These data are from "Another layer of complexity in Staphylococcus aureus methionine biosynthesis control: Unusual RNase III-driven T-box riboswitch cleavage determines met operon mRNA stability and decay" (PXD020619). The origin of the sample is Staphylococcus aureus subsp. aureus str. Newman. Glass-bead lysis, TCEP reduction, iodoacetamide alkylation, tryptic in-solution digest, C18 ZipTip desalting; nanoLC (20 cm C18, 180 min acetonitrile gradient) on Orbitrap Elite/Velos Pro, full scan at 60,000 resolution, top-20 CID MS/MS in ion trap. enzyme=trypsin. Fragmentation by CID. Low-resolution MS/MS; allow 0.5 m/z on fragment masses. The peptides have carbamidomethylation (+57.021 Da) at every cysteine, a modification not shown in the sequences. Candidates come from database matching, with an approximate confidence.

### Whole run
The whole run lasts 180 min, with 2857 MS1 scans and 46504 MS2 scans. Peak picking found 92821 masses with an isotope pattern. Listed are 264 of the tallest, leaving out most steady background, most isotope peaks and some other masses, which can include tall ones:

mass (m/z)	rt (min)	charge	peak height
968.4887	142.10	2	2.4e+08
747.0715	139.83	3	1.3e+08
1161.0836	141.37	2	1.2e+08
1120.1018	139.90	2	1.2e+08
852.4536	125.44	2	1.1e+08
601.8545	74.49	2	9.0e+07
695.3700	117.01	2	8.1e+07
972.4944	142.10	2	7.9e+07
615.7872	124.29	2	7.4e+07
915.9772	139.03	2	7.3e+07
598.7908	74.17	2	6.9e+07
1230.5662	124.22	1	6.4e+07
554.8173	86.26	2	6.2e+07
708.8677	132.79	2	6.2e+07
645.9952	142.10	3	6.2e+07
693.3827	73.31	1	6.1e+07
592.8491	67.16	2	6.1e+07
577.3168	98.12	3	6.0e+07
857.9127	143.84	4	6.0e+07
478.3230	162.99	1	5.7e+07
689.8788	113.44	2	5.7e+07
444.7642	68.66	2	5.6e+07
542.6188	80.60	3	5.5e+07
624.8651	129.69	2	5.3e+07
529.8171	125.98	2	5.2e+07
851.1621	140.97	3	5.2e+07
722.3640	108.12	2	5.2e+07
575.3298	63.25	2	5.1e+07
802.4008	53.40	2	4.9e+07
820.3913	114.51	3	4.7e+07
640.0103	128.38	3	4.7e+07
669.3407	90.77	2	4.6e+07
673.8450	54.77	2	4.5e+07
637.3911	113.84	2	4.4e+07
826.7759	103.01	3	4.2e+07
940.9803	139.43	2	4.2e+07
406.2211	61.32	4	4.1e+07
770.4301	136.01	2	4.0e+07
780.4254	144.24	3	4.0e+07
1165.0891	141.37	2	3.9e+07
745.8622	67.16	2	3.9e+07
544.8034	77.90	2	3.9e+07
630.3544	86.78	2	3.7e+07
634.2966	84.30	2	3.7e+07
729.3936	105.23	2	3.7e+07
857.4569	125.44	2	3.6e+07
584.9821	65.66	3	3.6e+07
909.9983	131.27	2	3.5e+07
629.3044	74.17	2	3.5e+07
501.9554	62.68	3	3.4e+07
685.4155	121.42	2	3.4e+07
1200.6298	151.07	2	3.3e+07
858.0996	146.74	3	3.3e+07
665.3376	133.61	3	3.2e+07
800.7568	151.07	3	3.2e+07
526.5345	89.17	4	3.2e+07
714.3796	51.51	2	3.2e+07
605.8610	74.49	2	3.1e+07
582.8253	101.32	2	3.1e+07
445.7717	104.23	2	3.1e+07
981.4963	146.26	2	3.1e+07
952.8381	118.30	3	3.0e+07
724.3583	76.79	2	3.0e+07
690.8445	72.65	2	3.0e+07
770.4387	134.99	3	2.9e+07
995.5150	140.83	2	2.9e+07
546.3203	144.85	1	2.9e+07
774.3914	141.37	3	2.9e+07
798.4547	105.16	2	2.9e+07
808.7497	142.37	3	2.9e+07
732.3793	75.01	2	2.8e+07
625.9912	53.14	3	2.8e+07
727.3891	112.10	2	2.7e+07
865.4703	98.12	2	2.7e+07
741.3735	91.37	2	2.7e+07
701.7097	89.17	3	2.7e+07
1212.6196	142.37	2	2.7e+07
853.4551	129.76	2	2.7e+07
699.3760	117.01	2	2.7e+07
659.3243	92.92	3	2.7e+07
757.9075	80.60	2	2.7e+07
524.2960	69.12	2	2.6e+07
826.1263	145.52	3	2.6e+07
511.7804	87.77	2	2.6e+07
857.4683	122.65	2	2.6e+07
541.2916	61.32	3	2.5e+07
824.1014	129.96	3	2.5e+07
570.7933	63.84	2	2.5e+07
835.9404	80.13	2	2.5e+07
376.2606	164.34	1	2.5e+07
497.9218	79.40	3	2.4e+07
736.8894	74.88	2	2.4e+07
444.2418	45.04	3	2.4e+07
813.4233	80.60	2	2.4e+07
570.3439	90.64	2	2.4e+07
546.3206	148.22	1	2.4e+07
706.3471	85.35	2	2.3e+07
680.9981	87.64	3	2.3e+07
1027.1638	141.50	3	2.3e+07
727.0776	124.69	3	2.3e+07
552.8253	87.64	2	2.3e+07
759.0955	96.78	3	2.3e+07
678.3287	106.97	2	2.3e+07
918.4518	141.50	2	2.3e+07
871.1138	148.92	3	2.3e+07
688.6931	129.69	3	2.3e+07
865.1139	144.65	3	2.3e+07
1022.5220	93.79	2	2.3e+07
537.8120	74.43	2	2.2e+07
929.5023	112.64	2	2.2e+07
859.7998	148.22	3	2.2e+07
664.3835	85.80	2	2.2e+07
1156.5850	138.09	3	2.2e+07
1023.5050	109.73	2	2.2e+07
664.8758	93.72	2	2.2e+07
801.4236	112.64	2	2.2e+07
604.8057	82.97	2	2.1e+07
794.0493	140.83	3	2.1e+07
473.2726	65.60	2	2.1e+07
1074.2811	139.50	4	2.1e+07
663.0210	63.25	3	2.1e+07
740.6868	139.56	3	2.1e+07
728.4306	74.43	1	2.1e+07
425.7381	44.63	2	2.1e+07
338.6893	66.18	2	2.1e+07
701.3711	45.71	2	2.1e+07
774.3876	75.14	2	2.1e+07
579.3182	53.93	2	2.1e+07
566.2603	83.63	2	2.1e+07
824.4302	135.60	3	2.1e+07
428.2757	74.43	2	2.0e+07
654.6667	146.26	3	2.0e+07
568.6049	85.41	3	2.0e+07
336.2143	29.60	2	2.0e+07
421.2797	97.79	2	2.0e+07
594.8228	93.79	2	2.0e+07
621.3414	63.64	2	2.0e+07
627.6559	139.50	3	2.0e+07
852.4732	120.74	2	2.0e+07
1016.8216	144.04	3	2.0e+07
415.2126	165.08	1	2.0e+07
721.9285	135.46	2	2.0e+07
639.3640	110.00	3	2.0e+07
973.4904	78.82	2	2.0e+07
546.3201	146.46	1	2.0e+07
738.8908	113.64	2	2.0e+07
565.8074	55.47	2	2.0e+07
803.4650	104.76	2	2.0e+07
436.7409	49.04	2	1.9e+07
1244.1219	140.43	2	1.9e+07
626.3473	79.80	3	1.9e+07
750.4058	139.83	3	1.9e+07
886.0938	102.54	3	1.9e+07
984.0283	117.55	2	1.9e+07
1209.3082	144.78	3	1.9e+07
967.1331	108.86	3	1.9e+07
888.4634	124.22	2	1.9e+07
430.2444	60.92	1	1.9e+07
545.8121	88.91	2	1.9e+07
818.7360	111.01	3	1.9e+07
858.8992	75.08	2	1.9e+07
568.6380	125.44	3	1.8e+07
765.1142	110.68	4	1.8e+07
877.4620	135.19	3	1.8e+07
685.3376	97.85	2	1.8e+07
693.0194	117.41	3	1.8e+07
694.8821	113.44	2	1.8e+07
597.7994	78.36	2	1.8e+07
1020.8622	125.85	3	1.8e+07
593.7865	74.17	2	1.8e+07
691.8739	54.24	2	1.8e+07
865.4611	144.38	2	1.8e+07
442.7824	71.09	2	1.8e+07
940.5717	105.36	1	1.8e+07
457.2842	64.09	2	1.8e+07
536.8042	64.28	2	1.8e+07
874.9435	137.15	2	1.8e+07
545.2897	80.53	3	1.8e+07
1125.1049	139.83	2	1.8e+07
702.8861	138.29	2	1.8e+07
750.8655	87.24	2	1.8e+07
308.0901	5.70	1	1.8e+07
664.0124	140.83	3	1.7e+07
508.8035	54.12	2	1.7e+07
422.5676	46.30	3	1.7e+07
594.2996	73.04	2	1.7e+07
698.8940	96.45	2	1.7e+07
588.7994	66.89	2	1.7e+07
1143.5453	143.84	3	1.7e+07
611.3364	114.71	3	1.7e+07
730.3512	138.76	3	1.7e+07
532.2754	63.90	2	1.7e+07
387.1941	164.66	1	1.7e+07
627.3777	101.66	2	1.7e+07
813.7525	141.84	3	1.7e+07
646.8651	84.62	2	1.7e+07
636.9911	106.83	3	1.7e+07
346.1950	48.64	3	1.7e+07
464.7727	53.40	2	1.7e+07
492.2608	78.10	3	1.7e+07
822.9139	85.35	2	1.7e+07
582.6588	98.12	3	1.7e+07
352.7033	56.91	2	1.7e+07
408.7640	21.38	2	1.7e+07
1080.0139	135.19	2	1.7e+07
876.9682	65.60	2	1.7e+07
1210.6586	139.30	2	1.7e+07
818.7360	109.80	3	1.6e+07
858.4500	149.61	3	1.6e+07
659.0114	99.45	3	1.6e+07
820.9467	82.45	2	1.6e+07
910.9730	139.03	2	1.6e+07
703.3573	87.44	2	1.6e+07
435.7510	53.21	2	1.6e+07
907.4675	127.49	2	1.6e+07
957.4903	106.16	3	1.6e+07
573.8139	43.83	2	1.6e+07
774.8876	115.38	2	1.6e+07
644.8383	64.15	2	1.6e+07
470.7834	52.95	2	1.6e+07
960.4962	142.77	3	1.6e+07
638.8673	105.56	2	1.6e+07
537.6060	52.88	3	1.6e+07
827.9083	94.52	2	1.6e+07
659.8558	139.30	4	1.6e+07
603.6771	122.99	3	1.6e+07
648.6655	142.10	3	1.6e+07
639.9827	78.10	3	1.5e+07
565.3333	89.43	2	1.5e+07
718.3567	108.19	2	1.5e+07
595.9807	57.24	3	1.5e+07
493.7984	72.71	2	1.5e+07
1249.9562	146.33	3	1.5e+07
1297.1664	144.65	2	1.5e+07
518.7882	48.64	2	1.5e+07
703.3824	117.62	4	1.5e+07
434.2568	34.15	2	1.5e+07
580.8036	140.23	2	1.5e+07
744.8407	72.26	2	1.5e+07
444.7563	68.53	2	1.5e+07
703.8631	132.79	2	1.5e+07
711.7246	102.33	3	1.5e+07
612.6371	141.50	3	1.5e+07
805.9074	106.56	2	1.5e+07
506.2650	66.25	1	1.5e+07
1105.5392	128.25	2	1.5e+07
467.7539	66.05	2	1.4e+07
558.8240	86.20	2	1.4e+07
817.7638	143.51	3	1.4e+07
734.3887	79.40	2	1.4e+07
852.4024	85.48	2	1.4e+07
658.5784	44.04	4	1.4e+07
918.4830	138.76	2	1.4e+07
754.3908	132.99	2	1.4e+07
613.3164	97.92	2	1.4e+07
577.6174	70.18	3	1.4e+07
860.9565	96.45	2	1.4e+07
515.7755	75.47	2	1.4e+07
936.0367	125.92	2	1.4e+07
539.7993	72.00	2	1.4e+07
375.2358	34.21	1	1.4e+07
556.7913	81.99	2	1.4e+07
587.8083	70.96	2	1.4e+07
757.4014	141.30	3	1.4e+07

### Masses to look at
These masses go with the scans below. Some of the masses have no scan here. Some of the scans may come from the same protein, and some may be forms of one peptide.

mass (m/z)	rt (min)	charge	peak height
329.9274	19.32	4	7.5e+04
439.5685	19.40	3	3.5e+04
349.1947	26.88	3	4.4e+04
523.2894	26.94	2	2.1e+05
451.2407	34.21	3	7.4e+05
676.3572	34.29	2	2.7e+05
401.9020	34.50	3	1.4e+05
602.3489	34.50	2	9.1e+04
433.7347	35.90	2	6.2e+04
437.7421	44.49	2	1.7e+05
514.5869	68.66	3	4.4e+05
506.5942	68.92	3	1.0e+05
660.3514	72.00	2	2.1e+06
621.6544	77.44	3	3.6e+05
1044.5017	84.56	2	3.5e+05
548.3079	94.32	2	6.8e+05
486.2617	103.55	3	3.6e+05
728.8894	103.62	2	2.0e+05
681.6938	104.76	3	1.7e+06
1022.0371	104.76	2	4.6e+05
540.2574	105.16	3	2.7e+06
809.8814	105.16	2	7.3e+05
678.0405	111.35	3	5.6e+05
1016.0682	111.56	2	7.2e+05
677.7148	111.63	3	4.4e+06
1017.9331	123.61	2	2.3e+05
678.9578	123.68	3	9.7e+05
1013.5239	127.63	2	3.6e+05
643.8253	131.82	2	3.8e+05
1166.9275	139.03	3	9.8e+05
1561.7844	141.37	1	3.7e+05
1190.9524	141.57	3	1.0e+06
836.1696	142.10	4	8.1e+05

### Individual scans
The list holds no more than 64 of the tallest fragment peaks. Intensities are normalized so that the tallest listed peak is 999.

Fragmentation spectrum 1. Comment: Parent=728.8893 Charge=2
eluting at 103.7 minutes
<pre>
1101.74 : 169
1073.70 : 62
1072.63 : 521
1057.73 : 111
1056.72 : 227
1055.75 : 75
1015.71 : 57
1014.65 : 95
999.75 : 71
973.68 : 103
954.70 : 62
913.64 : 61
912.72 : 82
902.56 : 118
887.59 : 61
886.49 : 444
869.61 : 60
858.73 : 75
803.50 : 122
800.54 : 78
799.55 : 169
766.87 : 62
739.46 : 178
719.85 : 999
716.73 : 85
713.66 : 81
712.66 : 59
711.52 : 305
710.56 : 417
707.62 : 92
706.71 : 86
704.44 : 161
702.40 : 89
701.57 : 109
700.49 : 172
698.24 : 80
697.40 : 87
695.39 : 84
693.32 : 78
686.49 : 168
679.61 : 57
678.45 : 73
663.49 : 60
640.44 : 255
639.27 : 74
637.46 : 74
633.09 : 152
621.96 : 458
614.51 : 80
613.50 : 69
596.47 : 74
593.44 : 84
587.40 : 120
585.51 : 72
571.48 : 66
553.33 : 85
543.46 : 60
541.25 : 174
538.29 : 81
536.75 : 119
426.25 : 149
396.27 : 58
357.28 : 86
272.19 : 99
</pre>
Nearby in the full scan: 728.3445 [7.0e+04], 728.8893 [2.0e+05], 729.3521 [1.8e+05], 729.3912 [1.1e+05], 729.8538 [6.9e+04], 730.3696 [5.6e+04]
Proposed peptide: TLGIWFVVDHNR
Posterior probability: 0.99
Lower-ranked matches: n/a
Protein: Immunodominant staphylococcal antigen B (isaB, Q9LAB5)
Peak labels: 272.19 b3 | 357.28 a4 | 426.25 y3 | 536.75 y8++ | 541.25 y4 | 543.46 a5 | 553.33 b5-H2O | 571.48 b5 | 593.44 y9++ | 621.96 y10++ | 640.44 y5 | 678.45 y11++ | 700.49 b6-H2O | 719.85 precursor-H2O++ | 739.46 y6 | 799.55 b7-H2O | 800.54 b7-H2O isotope | 886.49 y7 | 887.59 y7 isotope | 1072.63 y8 | 1073.70 y8 isotope

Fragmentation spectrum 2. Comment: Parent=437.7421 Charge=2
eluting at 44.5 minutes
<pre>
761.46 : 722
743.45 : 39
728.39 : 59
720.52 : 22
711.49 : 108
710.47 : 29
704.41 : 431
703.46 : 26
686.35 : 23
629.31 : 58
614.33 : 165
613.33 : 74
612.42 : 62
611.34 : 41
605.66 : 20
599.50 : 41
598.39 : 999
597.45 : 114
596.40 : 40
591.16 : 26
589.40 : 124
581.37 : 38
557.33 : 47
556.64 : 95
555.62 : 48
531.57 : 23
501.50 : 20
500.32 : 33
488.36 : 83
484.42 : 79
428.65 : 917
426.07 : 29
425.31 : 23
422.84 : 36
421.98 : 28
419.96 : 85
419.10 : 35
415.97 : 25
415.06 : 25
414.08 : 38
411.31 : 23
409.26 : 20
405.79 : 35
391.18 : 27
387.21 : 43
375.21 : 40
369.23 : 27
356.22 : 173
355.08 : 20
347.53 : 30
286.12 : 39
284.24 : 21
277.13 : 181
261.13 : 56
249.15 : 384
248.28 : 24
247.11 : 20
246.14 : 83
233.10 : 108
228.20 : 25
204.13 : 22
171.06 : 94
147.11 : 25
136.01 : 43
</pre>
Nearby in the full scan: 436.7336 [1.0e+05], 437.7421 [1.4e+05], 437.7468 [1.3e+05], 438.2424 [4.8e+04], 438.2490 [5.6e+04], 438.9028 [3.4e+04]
Proposed peptide: LGGEYTVK(+8)
Posterior probability: 0.95
Lower-ranked matches: n/a
Protein: Phage repressor (NWMN_1812, A0A0H3K9C9)
Peak labels: 136.01 imm Y | 171.06 b2 | 228.20 b3 | 355.08 y3 | 428.65 precursor-H2O++ | 500.32 y4-H2O | 629.31 y5-H2O | 686.35 y6-H2O | 704.41 y6 | 720.52 b7 | 743.45 y7-H2O | 761.46 y7

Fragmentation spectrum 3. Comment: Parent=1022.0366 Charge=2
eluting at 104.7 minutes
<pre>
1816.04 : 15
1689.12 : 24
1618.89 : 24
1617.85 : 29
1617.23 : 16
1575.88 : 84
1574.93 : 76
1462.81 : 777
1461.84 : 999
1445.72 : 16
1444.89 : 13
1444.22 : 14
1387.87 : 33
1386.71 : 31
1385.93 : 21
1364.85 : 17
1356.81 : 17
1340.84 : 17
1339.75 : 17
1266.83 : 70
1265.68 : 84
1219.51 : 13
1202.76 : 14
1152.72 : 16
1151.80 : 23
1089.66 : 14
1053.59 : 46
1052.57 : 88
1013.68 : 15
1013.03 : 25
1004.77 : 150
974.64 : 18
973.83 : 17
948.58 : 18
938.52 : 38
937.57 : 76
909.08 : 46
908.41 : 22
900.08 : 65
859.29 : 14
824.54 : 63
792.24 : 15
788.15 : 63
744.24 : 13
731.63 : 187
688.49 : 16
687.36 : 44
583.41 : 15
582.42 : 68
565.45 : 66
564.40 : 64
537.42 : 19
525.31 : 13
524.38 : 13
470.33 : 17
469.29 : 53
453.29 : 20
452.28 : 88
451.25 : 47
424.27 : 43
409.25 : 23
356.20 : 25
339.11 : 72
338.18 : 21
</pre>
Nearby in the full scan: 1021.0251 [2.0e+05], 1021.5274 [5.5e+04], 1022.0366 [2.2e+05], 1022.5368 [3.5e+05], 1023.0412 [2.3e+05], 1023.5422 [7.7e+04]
Proposed peptide: QVQIIPVNVDLHYDYAR
Posterior probability: 0.99
Lower-ranked matches: n/a
Protein: Threonine--tRNA ligase (thrS, A6QHL6)
Peak labels: 338.18 b3-H2O | 339.11 b3-NH3 | 356.20 b3 | 409.25 y3 | 451.25 b4-H2O | 452.28 b4-NH3 | 453.29 b4-NH3 isotope | 469.29 b4 | 470.33 b4 isotope | 524.38 y4 | 564.40 b5-H2O | 565.45 b5-NH3 | 582.42 b5 | 583.41 b5 isotope | 687.36 y5 | 688.49 y5 isotope | 731.63 y12++ | 788.15 y13++ | 824.54 y6 | 937.57 y7 | 938.52 y7 isotope | 1013.03 precursor-H2O++ | 1052.57 y8 | 1053.59 y8 isotope | 1265.68 y10 | 1266.83 y10 isotope | 1356.81 b12 | 1461.84 y12 | 1462.81 y12 isotope | 1574.93 y13 | 1575.88 y13 isotope | 1617.85 b14-NH3 | 1618.89 b14-NH3 isotope

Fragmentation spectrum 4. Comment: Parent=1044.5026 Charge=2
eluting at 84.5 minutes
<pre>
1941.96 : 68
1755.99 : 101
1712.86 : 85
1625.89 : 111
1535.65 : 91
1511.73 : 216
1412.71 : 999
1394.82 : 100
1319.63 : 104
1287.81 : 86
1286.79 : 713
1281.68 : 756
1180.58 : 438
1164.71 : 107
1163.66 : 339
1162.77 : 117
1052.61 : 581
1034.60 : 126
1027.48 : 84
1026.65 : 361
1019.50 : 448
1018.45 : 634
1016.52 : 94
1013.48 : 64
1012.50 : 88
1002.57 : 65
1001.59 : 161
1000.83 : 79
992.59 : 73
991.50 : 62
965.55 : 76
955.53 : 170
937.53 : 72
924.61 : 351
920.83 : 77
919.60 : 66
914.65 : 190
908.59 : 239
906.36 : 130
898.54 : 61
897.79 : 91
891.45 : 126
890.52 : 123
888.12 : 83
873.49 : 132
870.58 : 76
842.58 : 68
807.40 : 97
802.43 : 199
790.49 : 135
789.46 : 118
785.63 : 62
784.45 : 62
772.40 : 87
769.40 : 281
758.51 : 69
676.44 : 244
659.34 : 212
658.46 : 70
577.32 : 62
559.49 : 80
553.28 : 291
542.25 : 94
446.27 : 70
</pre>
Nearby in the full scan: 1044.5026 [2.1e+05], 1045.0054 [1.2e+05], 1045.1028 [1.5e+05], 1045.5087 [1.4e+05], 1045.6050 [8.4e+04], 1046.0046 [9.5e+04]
Proposed peptide: LYVSNVMTQPGETDGYSVK
Posterior probability: 0.99
Lower-ranked matches: n/a
Protein: Gluconeogenesis factor (NWMN_0734, A0A0H3KBJ9)
Peak labels: 446.27 b4-NH3 | 553.28 y5 | 559.49 b5-H2O | 577.32 b5 | 658.46 b6-H2O | 659.34 b6-NH3 | 676.44 b6 | 769.40 y7 | 789.46 b7-H2O | 790.49 b7-NH3 | 807.40 b7 | 890.52 b8-H2O | 891.45 b8-NH3 | 898.54 y8 | 906.36 y17++ | 908.59 b8 | 937.53 y9-H2O | 955.53 y9 | 1034.60 y10-H2O | 1052.61 y10 | 1180.58 y11 | 1281.68 y12 | 1319.63 b12 | 1412.71 y13 | 1511.73 y14 | 1535.65 b14 | 1625.89 y15 | 1712.86 y16 | 1755.99 b16 | 1941.96 b18

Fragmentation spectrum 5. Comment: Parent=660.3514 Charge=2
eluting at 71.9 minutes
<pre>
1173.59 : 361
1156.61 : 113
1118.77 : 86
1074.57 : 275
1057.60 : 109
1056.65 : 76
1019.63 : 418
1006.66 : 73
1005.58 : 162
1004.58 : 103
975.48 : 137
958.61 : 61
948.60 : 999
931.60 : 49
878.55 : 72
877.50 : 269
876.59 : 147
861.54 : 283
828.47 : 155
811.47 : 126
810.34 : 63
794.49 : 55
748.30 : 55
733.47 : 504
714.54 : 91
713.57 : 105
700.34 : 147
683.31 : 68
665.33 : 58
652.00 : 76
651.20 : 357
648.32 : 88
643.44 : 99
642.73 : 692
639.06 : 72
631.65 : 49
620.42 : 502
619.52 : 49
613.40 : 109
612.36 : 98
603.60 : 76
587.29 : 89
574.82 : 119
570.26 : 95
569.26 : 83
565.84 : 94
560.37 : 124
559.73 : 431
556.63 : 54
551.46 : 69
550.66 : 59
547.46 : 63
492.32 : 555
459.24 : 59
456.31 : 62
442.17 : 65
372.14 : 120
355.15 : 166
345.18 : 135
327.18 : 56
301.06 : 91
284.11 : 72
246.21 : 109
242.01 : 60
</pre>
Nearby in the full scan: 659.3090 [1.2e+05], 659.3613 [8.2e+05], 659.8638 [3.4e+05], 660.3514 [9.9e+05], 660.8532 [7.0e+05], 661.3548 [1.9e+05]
Proposed peptide: GNEASQLQFVVK
Posterior probability: 0.99
Lower-ranked matches: n/a
Protein: Immunodominant staphylococcal antigen B (isaB, Q9LAB5)
Peak labels: 246.21 y2 | 284.11 b3-NH3 | 301.06 b3 | 327.18 y3-H2O | 345.18 y3 | 355.15 b4-NH3 | 372.14 b4 | 442.17 b5-NH3 | 459.24 b5 | 492.32 y4 | 565.84 y10-H2O++ | 569.26 b6-H2O | 570.26 b6-NH3 | 574.82 y10++ | 587.29 b6 | 620.42 y5 | 651.20 precursor-H2O++ | 683.31 b7-NH3 | 700.34 b7 | 733.47 y6 | 810.34 b8-H2O | 811.47 b8-NH3 | 828.47 b8 | 861.54 y7 | 931.60 y8-NH3 | 948.60 y8 | 975.48 b9 | 1019.63 y9 | 1056.65 b10-H2O | 1057.60 b10-NH3 | 1074.57 b10 | 1156.61 b11-NH3 | 1173.59 b11

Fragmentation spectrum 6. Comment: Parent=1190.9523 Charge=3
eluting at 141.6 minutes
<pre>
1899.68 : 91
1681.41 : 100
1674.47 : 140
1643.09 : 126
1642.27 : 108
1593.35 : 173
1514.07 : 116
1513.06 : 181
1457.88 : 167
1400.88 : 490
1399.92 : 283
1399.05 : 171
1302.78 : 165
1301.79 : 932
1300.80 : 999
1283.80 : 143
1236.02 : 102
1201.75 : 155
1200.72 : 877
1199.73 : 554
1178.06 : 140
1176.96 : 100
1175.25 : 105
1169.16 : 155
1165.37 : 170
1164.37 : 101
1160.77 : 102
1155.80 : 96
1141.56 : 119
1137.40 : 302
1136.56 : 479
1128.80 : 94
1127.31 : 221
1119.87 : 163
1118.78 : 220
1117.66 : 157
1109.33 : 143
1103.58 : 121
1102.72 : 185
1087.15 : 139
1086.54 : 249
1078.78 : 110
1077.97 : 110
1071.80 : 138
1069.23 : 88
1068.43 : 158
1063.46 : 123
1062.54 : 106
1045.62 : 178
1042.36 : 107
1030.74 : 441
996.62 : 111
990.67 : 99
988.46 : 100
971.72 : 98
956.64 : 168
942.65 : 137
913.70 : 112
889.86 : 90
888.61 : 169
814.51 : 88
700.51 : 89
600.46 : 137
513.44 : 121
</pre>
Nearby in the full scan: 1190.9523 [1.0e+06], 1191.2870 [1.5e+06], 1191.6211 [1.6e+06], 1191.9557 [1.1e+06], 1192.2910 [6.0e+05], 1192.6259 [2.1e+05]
Proposed peptide: FN(deam)GQLVDLTKPLETDGSIEIVTPGSEEALEVLR
Posterior probability: 0.60
Lower-ranked matches: n/a
Protein: Threonine--tRNA ligase (thrS, A6QHL6), if the peptide is right
Peak labels: 600.46 y11++ | 700.51 y6 | 888.61 b8 | 956.64 b18-H2O++ | 1042.36 y29+++ | 1045.62 y9 | 1086.54 b20++ | 1102.72 y10 | 1103.58 y10 isotope | 1117.66 b10 | 1127.31 b21-H2O++ | 1136.56 b21++ | 1199.73 y11 | 1283.80 y12-NH3 | 1300.80 y12 | 1301.79 y12 isotope | 1399.05 y26++ | 1399.92 y13 | 1513.06 y14 | 1514.07 y14 isotope

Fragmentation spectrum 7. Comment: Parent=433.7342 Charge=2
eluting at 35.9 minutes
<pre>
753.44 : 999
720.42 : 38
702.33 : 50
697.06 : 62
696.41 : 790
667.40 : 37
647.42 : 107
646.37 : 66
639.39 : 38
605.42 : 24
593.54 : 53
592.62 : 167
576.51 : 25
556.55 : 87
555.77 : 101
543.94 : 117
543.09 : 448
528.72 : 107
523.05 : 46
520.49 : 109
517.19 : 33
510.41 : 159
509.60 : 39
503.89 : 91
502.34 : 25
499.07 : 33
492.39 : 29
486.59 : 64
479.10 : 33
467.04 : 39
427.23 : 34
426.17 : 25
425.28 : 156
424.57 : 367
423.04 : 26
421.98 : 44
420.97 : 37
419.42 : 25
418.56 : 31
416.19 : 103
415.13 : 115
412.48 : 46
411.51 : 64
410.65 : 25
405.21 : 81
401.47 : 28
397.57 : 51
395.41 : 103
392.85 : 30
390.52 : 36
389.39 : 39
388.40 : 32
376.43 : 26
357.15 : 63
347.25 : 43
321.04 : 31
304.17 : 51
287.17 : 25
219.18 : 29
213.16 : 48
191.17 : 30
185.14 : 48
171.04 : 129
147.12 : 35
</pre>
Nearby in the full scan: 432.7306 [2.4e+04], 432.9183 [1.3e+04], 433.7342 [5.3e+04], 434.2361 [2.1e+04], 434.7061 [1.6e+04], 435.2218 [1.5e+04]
Compared with scan 2, the neutral mass is about 8.02 Da lighter. The peaks in common include that scan's b2 and b7. Moved by the same mass: scan 2's y3 to 347.25, y6 to 696.41, y7 to 753.44.
Proposed peptide: LGGEYTVK
Posterior probability: 0.99
Lower-ranked matches: n/a
Protein: Phage repressor (NWMN_1812, A0A0H3K9C9)
Peak labels: 147.12 y1 | 171.04 b2 | 347.25 y3 | 357.15 b4 | 424.57 precursor-H2O++ | 502.34 b5-H2O | 510.41 y4 | 520.49 b5 | 639.39 y5 | 696.41 y6 | 702.33 b7-H2O | 720.42 b7 | 753.44 y7

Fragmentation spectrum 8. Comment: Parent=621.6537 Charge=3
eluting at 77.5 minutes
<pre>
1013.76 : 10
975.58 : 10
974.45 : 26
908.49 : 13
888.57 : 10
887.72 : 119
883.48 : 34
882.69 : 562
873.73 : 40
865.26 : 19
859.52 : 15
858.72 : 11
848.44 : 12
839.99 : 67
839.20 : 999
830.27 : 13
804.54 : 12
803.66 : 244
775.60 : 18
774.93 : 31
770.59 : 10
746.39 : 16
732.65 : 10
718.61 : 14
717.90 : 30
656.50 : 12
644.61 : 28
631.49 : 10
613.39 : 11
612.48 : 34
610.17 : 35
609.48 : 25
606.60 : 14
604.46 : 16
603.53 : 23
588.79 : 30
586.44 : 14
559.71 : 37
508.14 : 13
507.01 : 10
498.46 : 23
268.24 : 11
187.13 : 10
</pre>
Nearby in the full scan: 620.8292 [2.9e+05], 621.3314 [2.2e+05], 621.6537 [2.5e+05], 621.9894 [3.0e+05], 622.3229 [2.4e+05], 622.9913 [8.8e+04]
Proposed peptide: VSAGNFEEVAIDNEKLK
Posterior probability: 0.99
Lower-ranked matches: n/a
Protein: Phage repressor (NWMN_1812, A0A0H3K9C9)
Peak labels: 588.79 y16+++ | 644.61 y11++ | 717.90 y12++ | 774.93 y13++ | 803.66 y14++ | 839.20 y15++ | 882.69 y16++

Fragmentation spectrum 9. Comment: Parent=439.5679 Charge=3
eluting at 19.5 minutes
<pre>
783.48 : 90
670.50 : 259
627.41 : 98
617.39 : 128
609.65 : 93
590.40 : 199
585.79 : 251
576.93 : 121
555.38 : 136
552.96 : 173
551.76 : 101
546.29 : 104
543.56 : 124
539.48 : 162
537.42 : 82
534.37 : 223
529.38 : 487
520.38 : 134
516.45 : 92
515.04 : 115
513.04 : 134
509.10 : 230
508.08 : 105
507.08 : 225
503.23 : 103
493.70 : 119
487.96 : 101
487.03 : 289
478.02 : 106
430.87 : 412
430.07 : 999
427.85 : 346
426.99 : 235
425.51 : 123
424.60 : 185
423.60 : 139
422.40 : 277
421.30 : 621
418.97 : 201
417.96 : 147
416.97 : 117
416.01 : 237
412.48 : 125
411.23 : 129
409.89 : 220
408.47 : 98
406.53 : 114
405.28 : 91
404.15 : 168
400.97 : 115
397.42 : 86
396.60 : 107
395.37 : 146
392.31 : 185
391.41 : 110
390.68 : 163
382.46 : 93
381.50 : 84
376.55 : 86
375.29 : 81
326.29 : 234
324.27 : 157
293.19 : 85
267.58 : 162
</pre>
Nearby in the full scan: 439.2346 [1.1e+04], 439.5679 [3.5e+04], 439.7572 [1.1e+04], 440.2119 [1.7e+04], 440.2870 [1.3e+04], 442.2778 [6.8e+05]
Proposed peptide: HSTAHLMAHAIK
Posterior probability: 0.99
Lower-ranked matches: n/a
Protein: Threonine--tRNA ligase (thrS, A6QHL6)
Peak labels: 324.27 b6++ | 326.29 b3 | 392.31 y7++ | 529.38 b10++ | 534.37 b5 | 539.48 y5 | 590.40 y11++ | 670.50 y6 | 783.48 y7

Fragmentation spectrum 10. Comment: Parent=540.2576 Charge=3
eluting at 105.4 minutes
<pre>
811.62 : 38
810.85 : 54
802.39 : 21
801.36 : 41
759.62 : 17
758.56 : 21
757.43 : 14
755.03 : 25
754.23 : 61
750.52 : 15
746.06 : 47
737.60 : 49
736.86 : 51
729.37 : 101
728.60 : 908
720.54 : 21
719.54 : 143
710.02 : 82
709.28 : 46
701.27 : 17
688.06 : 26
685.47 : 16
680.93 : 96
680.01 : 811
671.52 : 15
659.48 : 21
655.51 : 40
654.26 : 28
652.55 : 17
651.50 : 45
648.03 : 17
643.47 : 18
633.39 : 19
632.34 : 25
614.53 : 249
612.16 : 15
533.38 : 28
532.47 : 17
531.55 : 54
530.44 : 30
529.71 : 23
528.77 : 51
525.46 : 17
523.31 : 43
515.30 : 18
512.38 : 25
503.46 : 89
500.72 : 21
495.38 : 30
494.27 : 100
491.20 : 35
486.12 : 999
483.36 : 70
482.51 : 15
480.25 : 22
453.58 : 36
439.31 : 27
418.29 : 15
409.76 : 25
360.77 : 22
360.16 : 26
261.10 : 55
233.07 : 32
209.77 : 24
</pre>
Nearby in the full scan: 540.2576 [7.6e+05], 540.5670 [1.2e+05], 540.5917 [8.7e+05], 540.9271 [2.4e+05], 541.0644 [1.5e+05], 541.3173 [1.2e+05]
Proposed peptide: YPMFDFVSVDRDK
Posterior probability: 0.99
Lower-ranked matches: n/a
Protein: Thioredoxin homolog (NWMN_1637, A0A0H3K931)
Peak labels: 261.10 b2 | 483.36 y8++ | 486.12 y12+++ | 494.27 b8++ | 533.38 y4 | 614.53 y10++ | 632.34 y5 | 654.26 b5 | 680.01 y11++ | 719.54 y6 or y12-H2O++ | 728.60 y12++ | 736.86 b12++ | 801.36 b6 | 802.39 b6 isotope

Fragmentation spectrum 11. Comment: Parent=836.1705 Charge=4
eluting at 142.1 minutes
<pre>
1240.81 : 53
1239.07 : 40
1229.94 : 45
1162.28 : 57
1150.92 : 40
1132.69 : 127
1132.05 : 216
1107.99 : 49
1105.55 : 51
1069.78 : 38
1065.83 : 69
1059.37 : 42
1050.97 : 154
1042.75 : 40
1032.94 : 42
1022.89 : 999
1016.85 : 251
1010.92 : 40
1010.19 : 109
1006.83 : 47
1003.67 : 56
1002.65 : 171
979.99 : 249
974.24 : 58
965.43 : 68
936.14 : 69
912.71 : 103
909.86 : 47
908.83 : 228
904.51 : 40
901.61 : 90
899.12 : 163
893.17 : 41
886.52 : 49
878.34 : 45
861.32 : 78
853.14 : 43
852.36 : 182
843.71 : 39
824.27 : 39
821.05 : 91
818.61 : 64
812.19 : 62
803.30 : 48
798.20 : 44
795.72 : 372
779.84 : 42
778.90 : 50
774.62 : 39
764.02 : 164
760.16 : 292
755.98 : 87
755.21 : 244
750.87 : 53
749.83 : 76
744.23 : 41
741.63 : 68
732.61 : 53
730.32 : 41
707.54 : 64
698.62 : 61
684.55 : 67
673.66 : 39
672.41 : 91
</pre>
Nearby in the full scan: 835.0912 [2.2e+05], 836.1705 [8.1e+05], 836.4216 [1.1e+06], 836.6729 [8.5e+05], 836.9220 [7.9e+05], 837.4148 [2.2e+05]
Proposed peptide: FEENQISGHSLGNLLIAGMTNITNDFGHAIK
Posterior probability: 0.99
Lower-ranked matches: n/a
Protein: Gluconeogenesis factor (NWMN_0734, A0A0H3KBJ9)
Peak labels: 672.41 y6 | 760.16 y14++ | 764.02 b14++ | 795.72 y15++ | 852.36 y16++ | 899.12 y26+++ | 901.61 y8 | 908.83 y17++ | 912.71 b17++ | 979.99 y28+++ | 1002.65 y9 | 1003.67 y9 isotope | 1050.97 y20++

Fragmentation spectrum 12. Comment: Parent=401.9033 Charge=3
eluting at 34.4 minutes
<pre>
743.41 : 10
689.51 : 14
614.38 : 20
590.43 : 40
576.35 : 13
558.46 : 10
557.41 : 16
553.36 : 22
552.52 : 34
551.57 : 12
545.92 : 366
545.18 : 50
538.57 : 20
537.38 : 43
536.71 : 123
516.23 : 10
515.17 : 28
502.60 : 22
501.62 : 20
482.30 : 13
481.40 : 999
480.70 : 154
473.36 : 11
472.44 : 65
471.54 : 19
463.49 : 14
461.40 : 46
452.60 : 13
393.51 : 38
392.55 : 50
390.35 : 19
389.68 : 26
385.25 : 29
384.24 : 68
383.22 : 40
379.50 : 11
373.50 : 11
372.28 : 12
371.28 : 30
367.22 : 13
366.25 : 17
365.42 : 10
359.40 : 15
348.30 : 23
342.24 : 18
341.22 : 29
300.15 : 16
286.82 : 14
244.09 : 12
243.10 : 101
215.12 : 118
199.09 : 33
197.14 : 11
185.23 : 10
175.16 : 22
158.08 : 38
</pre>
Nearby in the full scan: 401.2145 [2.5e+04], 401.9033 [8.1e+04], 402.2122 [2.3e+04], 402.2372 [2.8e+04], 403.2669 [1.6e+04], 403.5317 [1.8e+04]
Proposed peptide: LEGTNVELGK(+8)K(+8)
Posterior probability: 0.99
Lower-ranked matches: n/a
Protein: Succinate--CoA ligase [ADP-forming] subunit beta (sucC, A6QGE5)
Peak labels: 215.12 a2 | 243.10 b2 | 348.30 y3 | 383.22 b4-H2O | 461.40 y4 | 481.40 y9++ | 515.17 b5 | 516.23 b5 isotope | 536.71 y10-H2O++ | 545.92 y10++ | 590.43 y5

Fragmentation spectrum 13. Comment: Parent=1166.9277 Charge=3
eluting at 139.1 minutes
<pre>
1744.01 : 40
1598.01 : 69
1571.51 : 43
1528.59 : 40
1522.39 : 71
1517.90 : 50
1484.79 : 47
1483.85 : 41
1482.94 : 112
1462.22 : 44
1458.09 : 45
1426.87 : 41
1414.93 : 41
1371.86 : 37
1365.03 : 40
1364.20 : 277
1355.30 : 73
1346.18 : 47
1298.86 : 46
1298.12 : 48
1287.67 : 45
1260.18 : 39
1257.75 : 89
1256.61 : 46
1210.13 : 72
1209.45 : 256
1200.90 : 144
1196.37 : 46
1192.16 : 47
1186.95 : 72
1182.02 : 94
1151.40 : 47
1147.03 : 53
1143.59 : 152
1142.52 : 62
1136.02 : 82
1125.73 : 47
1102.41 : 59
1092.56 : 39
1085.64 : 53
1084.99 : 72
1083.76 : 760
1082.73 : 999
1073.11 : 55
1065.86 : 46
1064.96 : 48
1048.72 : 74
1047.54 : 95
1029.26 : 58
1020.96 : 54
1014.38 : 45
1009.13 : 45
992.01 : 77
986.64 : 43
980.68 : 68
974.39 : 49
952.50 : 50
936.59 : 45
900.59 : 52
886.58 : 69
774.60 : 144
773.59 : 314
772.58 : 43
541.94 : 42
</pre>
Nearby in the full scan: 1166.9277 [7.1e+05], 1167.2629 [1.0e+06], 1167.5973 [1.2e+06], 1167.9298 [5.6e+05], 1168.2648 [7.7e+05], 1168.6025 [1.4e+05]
Proposed peptide: MDLPESQDNLNLFKEEIGEDVPVIPVSTITR
Posterior probability: 0.90
Lower-ranked matches: n/a
Protein: GTPase Obg (obg, A6QHI6)
Peak labels: 541.94 y10++ | 773.59 y7 | 774.60 y7 isotope | 886.58 y8 | 952.50 b16++ | 1009.13 b17++ | 1047.54 y28+++ | 1082.73 y10 | 1083.76 y10 isotope | 1143.59 b10 | 1182.02 y11 | 1200.90 b21-NH3++ | 1209.45 b21++ | 1257.75 b22++ or b11 | 1482.94 y14 | 1483.85 y14 isotope | 1517.90 b13

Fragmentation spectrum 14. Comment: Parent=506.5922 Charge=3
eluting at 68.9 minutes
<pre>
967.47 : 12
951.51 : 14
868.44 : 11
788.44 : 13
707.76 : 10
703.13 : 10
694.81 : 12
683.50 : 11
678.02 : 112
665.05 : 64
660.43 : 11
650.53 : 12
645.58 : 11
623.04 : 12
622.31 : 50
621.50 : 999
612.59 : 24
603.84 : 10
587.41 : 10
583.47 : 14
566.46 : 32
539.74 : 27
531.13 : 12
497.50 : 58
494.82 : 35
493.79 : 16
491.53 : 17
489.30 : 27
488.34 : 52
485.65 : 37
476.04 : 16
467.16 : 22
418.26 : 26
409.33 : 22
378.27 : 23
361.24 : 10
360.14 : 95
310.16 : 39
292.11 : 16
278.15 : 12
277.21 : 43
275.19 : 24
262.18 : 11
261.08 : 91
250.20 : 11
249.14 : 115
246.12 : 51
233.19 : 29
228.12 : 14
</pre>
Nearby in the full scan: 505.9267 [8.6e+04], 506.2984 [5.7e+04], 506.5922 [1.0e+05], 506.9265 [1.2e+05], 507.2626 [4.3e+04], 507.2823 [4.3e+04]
Proposed peptide: YLYQDGQFLDKK
Posterior probability: 0.99
Lower-ranked matches: n/a
Protein: CamS sex pheromone cAM373 (camS, A0A0H3KHJ9)
Peak labels: 249.14 a2 | 275.19 y2 | 277.21 b2 | 360.14 y9+++ | 418.26 y7++ | 539.74 y9++ | 621.50 y10++ | 678.02 y11++

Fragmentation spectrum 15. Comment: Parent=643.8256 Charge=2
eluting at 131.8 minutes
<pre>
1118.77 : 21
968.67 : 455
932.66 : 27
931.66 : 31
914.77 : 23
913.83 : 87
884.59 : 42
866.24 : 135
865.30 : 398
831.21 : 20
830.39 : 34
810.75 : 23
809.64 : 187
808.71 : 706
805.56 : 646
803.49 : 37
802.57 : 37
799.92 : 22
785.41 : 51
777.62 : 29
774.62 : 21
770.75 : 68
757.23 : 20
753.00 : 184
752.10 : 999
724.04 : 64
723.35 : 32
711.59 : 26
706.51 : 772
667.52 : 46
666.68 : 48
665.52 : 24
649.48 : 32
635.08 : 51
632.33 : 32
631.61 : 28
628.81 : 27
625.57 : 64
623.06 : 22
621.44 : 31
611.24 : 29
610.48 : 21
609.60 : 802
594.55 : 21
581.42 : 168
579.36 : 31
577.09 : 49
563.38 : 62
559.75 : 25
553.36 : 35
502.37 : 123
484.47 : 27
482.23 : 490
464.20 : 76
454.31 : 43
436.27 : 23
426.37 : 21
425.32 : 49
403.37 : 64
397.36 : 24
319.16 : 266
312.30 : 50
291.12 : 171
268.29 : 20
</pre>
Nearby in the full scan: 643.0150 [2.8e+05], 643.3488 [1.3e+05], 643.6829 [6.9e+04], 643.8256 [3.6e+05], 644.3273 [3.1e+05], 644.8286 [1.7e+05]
Proposed peptide: (+26)-EYYVGFVIDR
Posterior probability: 0.50
Lower-ranked matches: n/a
Protein: Succinate--CoA ligase [ADP-forming] subunit beta (sucC, A6QGE5), if the peptide is right
Peak labels: 291.12 a2 | 319.16 b2 | 403.37 y3 | 454.31 a3 | 464.20 b3-H2O | 482.23 b3 | 484.47 y4-H2O | 502.37 y4 | 553.36 a4 | 563.38 b4-H2O | 581.42 b4 | 649.48 y5 | 706.51 y6 | 785.41 b6 | 805.56 y7 | 884.59 b7 | 968.67 y8

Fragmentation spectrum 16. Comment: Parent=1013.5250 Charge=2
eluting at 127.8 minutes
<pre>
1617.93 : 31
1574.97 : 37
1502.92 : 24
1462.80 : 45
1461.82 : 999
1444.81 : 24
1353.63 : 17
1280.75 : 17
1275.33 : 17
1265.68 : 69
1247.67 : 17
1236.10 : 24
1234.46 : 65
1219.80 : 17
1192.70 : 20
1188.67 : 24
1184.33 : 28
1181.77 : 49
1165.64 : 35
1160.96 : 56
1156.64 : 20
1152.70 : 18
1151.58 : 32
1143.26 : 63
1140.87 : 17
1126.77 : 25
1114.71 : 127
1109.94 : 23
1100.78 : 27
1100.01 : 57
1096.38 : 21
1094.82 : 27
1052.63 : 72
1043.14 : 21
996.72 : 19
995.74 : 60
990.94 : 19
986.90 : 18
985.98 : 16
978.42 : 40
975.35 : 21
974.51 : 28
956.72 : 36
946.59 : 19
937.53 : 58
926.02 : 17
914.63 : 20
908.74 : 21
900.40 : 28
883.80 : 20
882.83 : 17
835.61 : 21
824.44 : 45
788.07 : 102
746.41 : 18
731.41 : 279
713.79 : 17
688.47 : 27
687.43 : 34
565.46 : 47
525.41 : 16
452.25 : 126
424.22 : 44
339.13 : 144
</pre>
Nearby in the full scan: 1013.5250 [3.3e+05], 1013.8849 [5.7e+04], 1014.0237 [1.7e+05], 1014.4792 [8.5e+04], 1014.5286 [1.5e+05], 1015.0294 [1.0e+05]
Compared with scan 3, this peptide measures about 17.02 Da lighter. Shared peaks include scan 3's y6, y7, y8, y10, y12, y12++, y13 and y13++. Shifted by that mass: that scan's b3 to 339.13, b4 to 452.25, b5 to 565.46.
Proposed peptide: (pyro)-QVQIIPVNVDLHYDYAR
Posterior probability: 0.99
Lower-ranked matches: n/a
Protein: Threonine--tRNA ligase (thrS, A6QHL6)
Peak labels: 339.13 b3 | 452.25 b4 | 565.46 b5 | 687.43 y5 | 731.41 y12++ | 788.07 y13++ | 824.44 y6 | 908.74 y15++ | 937.53 y7 | 956.72 b9-H2O | 974.51 b9 | 975.35 b9 isotope | 1052.63 y8 | 1151.58 y9 | 1152.70 y9 isotope | 1247.67 y10-H2O | 1265.68 y10 | 1444.81 y12-NH3 | 1461.82 y12 | 1462.80 y12 isotope | 1502.92 b13 | 1574.97 y13 | 1617.93 b14

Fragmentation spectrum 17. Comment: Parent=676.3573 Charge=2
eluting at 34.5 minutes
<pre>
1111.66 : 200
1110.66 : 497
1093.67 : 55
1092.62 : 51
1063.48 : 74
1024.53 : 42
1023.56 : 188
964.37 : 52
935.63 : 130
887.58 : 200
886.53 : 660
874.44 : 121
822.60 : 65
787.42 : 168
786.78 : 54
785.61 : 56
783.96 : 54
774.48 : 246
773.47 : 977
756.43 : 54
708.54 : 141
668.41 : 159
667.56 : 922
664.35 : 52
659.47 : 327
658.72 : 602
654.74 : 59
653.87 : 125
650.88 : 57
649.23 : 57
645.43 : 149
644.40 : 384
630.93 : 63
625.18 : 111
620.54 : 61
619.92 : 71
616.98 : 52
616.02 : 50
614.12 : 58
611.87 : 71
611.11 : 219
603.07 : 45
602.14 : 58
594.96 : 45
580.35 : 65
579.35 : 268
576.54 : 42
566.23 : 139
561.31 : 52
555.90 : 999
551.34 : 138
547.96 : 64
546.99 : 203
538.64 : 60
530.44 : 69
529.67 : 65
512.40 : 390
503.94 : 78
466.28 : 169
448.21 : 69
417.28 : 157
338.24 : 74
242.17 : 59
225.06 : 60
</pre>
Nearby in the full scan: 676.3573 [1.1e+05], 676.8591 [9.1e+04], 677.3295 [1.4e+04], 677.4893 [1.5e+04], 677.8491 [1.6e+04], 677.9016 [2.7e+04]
Proposed peptide: LQSHIENLQNR
Posterior probability: 0.99
Lower-ranked matches: n/a
Protein: Uncharacterized protein (NWMN_1730, A0A0H3K972)
Peak labels: 242.17 b2 | 417.28 y3 | 448.21 b4-H2O | 466.28 b4 | 512.40 y8++ or y4-H2O | 530.44 y4 | 546.99 y9-H2O++ | 551.34 a5 | 555.90 y9++ | 561.31 b5-H2O | 579.35 b5 | 580.35 b5 isotope | 611.11 y10-H2O++ | 619.92 y10++ | 644.40 y5 | 645.43 y5 isotope | 667.56 precursor-H2O++ | 708.54 b6 | 756.43 y6-NH3 | 773.47 y6 | 774.48 y6 isotope | 822.60 b7 | 886.53 y7 | 887.58 y7 isotope | 935.63 b8 | 1023.56 y8 | 1024.53 y8 isotope | 1063.48 b9 | 1092.62 y9-H2O | 1093.67 y9-NH3 | 1110.66 y9 | 1111.66 y9 isotope

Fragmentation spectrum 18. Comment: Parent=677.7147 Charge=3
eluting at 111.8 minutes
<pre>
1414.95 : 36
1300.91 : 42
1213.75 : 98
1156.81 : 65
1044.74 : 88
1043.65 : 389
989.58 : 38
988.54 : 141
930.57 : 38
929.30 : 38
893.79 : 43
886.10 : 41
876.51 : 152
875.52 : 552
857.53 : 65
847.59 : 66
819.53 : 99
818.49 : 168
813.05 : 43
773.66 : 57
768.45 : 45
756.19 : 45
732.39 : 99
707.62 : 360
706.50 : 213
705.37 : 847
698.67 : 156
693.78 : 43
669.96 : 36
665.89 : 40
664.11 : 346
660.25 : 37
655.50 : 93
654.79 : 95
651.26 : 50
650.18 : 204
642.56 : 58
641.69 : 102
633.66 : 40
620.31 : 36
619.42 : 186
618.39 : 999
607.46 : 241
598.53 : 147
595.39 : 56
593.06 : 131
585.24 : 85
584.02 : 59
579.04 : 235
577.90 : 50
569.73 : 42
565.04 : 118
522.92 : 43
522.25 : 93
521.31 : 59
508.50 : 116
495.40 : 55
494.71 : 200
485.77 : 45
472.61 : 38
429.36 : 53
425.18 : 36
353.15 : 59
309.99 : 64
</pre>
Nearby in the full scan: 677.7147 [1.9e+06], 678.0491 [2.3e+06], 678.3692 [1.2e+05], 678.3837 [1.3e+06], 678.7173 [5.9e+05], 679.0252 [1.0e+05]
Proposed peptide: IFKETIDPVIGLSPFQAR
Posterior probability: 0.99
Lower-ranked matches: n/a
Protein: Succinate--CoA ligase [ADP-forming] subunit beta (sucC, A6QGE5)
Peak labels: 485.77 y9-H2O++ | 494.71 y9++ | 521.31 y4 | 522.25 b9++ | 579.04 b10++ | 584.02 y11-H2O++ | 593.06 y11++ | 598.53 b11-H2O++ | 607.46 b11++ | 618.39 y5 | 650.18 y12++ | 664.11 b12++ | 698.67 b13-H2O++ or y13-NH3++ | 705.37 y6 | 706.50 y6 isotope | 707.62 b13++ | 732.39 b6 | 756.19 b14++ | 813.05 y15-H2O++ | 818.49 y7 | 847.59 b7 | 857.53 y8-H2O | 875.52 y8 | 876.51 y8 isotope | 886.10 y16++ | 929.30 b17++ | 988.54 y9 | 989.58 y9 isotope | 1043.65 b9 | 1044.74 b9 isotope | 1156.81 b10 | 1213.75 b11

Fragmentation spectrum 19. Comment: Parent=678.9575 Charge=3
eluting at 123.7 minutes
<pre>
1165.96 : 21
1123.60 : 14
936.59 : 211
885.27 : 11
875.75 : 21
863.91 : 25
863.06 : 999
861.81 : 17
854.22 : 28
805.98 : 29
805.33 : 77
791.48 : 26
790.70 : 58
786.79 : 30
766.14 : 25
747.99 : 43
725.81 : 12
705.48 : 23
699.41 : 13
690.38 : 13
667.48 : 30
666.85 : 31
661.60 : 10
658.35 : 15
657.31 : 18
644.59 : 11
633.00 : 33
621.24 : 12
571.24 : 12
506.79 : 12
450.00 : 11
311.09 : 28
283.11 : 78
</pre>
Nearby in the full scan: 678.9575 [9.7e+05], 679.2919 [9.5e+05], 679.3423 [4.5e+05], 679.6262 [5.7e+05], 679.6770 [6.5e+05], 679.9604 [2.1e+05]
Proposed peptide: YFDDDDMWNKAENMLK
Posterior probability: 0.99
Lower-ranked matches: n/a
Protein: Threonine--tRNA ligase (thrS, A6QHL6)
Peak labels: 283.11 a2 | 311.09 b2 | 633.00 y10++ | 705.48 y6 | 747.99 y12++ | 766.14 b12++ | 805.33 y13++ | 863.06 y14++ | 936.59 y15++

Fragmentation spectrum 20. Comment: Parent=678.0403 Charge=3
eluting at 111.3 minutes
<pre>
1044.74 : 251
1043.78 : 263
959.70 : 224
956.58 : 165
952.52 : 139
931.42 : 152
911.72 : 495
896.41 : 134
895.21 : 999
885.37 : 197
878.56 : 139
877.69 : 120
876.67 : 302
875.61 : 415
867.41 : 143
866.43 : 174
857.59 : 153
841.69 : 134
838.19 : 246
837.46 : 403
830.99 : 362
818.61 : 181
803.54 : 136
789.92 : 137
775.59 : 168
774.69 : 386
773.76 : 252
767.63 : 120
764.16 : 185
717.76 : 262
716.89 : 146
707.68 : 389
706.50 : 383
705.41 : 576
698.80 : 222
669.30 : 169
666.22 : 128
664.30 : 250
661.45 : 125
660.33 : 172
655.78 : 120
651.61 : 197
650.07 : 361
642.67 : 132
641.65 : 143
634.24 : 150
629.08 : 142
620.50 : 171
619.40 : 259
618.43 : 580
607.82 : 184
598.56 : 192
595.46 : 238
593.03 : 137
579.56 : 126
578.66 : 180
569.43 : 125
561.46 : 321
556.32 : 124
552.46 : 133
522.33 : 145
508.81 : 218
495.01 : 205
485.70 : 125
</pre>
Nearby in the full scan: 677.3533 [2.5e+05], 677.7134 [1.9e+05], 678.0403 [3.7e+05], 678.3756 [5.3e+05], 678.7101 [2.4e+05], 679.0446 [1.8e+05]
Proposed peptide: unknown

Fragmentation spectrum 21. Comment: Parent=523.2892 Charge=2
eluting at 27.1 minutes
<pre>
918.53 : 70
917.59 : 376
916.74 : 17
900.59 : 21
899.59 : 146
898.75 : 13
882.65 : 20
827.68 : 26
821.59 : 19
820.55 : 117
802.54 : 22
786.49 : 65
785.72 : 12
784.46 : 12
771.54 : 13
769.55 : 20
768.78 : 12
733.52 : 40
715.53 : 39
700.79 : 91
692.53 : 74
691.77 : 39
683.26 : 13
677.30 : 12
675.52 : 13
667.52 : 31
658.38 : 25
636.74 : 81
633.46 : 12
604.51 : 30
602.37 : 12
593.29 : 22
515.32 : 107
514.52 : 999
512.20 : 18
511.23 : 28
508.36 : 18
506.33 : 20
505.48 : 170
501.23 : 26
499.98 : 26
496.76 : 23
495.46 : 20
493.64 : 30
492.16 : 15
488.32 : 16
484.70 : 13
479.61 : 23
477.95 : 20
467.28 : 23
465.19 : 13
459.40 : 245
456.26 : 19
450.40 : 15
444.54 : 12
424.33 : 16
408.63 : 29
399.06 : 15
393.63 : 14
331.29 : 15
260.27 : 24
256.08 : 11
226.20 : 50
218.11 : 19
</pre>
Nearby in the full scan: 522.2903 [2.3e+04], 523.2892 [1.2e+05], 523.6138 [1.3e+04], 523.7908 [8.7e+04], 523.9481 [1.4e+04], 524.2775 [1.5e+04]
Proposed peptide: KPSECIALK
Posterior probability: 0.99
Lower-ranked matches: n/a
Protein: Phage repressor (NWMN_1812, A0A0H3K9C9)
Peak labels: 226.20 b2 | 260.27 y2 | 459.40 y8++ | 514.52 precursor-H2O++ | 604.51 y5 | 733.52 y6 | 786.49 b7 | 802.54 y7-H2O | 820.55 y7 | 821.59 y7 isotope | 882.65 b8-NH3 | 899.59 b8 | 917.59 y8 | 918.53 y8 isotope

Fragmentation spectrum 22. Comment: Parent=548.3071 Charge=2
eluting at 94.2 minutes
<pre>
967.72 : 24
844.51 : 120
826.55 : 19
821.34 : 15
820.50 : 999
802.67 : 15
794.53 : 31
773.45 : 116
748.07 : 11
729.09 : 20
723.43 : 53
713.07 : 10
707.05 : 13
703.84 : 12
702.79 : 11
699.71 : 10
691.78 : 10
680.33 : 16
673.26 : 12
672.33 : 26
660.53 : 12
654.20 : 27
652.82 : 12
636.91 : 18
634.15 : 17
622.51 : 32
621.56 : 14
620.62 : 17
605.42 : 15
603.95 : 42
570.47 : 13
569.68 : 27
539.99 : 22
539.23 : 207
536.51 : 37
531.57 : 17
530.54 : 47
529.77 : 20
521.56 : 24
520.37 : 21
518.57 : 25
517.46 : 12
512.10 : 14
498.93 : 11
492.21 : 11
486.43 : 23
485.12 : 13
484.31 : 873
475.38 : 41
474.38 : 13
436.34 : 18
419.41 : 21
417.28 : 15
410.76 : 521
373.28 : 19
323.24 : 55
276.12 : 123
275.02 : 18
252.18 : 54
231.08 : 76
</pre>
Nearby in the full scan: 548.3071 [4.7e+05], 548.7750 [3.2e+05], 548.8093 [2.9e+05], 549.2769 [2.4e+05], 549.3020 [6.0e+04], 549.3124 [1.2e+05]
Proposed peptide: GAFPTWLAPK(+8)
Posterior probability: 0.99
Lower-ranked matches: n/a
Protein: Threonine--tRNA ligase (thrS, A6QHL6)
Peak labels: 252.18 y2 | 276.12 b3 | 323.24 y3 | 410.76 y7++ | 484.31 y8++ | 539.23 precursor-H2O++ | 622.51 y5 | 723.43 y6 | 773.45 b7 | 820.50 y7 | 821.34 y7 isotope | 844.51 b8

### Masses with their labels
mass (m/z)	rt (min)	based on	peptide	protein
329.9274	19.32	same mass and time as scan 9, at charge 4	HSTAHLMAHAIK	thrS
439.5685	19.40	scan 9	HSTAHLMAHAIK	thrS
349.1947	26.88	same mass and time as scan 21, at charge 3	KPSECIALK	Phage repressor (A0A0H3K9C9)
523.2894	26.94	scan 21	KPSECIALK	Phage repressor (A0A0H3K9C9)
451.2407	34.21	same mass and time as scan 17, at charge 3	LQSHIENLQNR	Uncharacterized protein (A0A0H3K972)
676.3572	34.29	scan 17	LQSHIENLQNR	Uncharacterized protein (A0A0H3K972)
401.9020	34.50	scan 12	LEGTNVELGK(+8)K(+8)	sucC
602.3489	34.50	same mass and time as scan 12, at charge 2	LEGTNVELGK(+8)K(+8)	sucC
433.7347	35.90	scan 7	LGGEYTVK	Phage repressor (A0A0H3K9C9)
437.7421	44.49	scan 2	LGGEYTVK(+8)	Phage repressor (A0A0H3K9C9)
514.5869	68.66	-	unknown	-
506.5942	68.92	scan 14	YLYQDGQFLDKK	camS
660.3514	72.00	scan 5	GNEASQLQFVVK	isaB
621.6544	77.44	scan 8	VSAGNFEEVAIDNEKLK	Phage repressor (A0A0H3K9C9)
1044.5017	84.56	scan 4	LYVSNVMTQPGETDGYSVK	Gluconeogenesis factor (A0A0H3KBJ9)
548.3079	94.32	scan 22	GAFPTWLAPK(+8)	thrS
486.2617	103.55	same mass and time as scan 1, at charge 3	TLGIWFVVDHNR	isaB
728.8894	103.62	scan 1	TLGIWFVVDHNR	isaB
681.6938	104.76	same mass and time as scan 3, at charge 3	QVQIIPVNVDLHYDYAR	thrS
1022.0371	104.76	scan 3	QVQIIPVNVDLHYDYAR	thrS
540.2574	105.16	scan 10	YPMFDFVSVDRDK	Thioredoxin homolog (A0A0H3K931)
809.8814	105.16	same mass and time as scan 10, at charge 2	YPMFDFVSVDRDK	Thioredoxin homolog (A0A0H3K931)
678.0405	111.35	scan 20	unknown	-
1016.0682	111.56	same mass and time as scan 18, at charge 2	IFKETIDPVIGLSPFQAR	sucC
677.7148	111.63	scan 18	IFKETIDPVIGLSPFQAR	sucC
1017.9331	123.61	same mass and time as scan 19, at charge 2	YFDDDDMWNKAENMLK	thrS
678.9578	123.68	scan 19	YFDDDDMWNKAENMLK	thrS
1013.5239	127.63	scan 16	(pyro)-QVQIIPVNVDLHYDYAR	thrS
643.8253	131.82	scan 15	(+26)-EYYVGFVIDR (only a guess)	sucC, if the peptide is right
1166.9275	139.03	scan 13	MDLPESQDNLNLFKEEIGEDVPVIPVSTITR	obg
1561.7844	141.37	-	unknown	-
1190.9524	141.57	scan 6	FN(deam)GQLVDLTKPLETDGSIEIVTPGSEEALEVLR (uncertain)	thrS, if the peptide is right
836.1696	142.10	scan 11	FEENQISGHSLGNLLIAGMTNITNDFGHAIK	Gluconeogenesis factor (A0A0H3KBJ9)

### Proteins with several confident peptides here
- Scans 1 and 5: 2 peptides of Immunodominant staphylococcal antigen B (isaB, Q9LAB5). These scans cover residues 99-110 and 149-160 of its 175 residues.
- Scans 2, 7, 8 and 21: 3 peptides of Phage repressor (NWMN_1812, A0A0H3K9C9). These scans cover residues 85-101, 111-119 and 158-165 of its 212 residues.
- Scans 3, 9, 16, 19 and 22: 4 peptides of Threonine--tRNA ligase (thrS, A6QHL6). These scans cover residues 75-86, 433-448 and 537-563 of its 645 residues. Scan 6 may belong here too.
- Scans 4 and 11: 2 peptides of Gluconeogenesis factor (NWMN_0734, A0A0H3KBJ9). These scans cover residues 79-109 and 212-230 of its 331 residues.
- Scans 12 and 18: 2 peptides of Succinate--CoA ligase [ADP-forming] subunit beta (sucC, A6QGE5). These scans cover residues 144-161 and 349-359 of its 388 residues. Scan 15 may belong here too.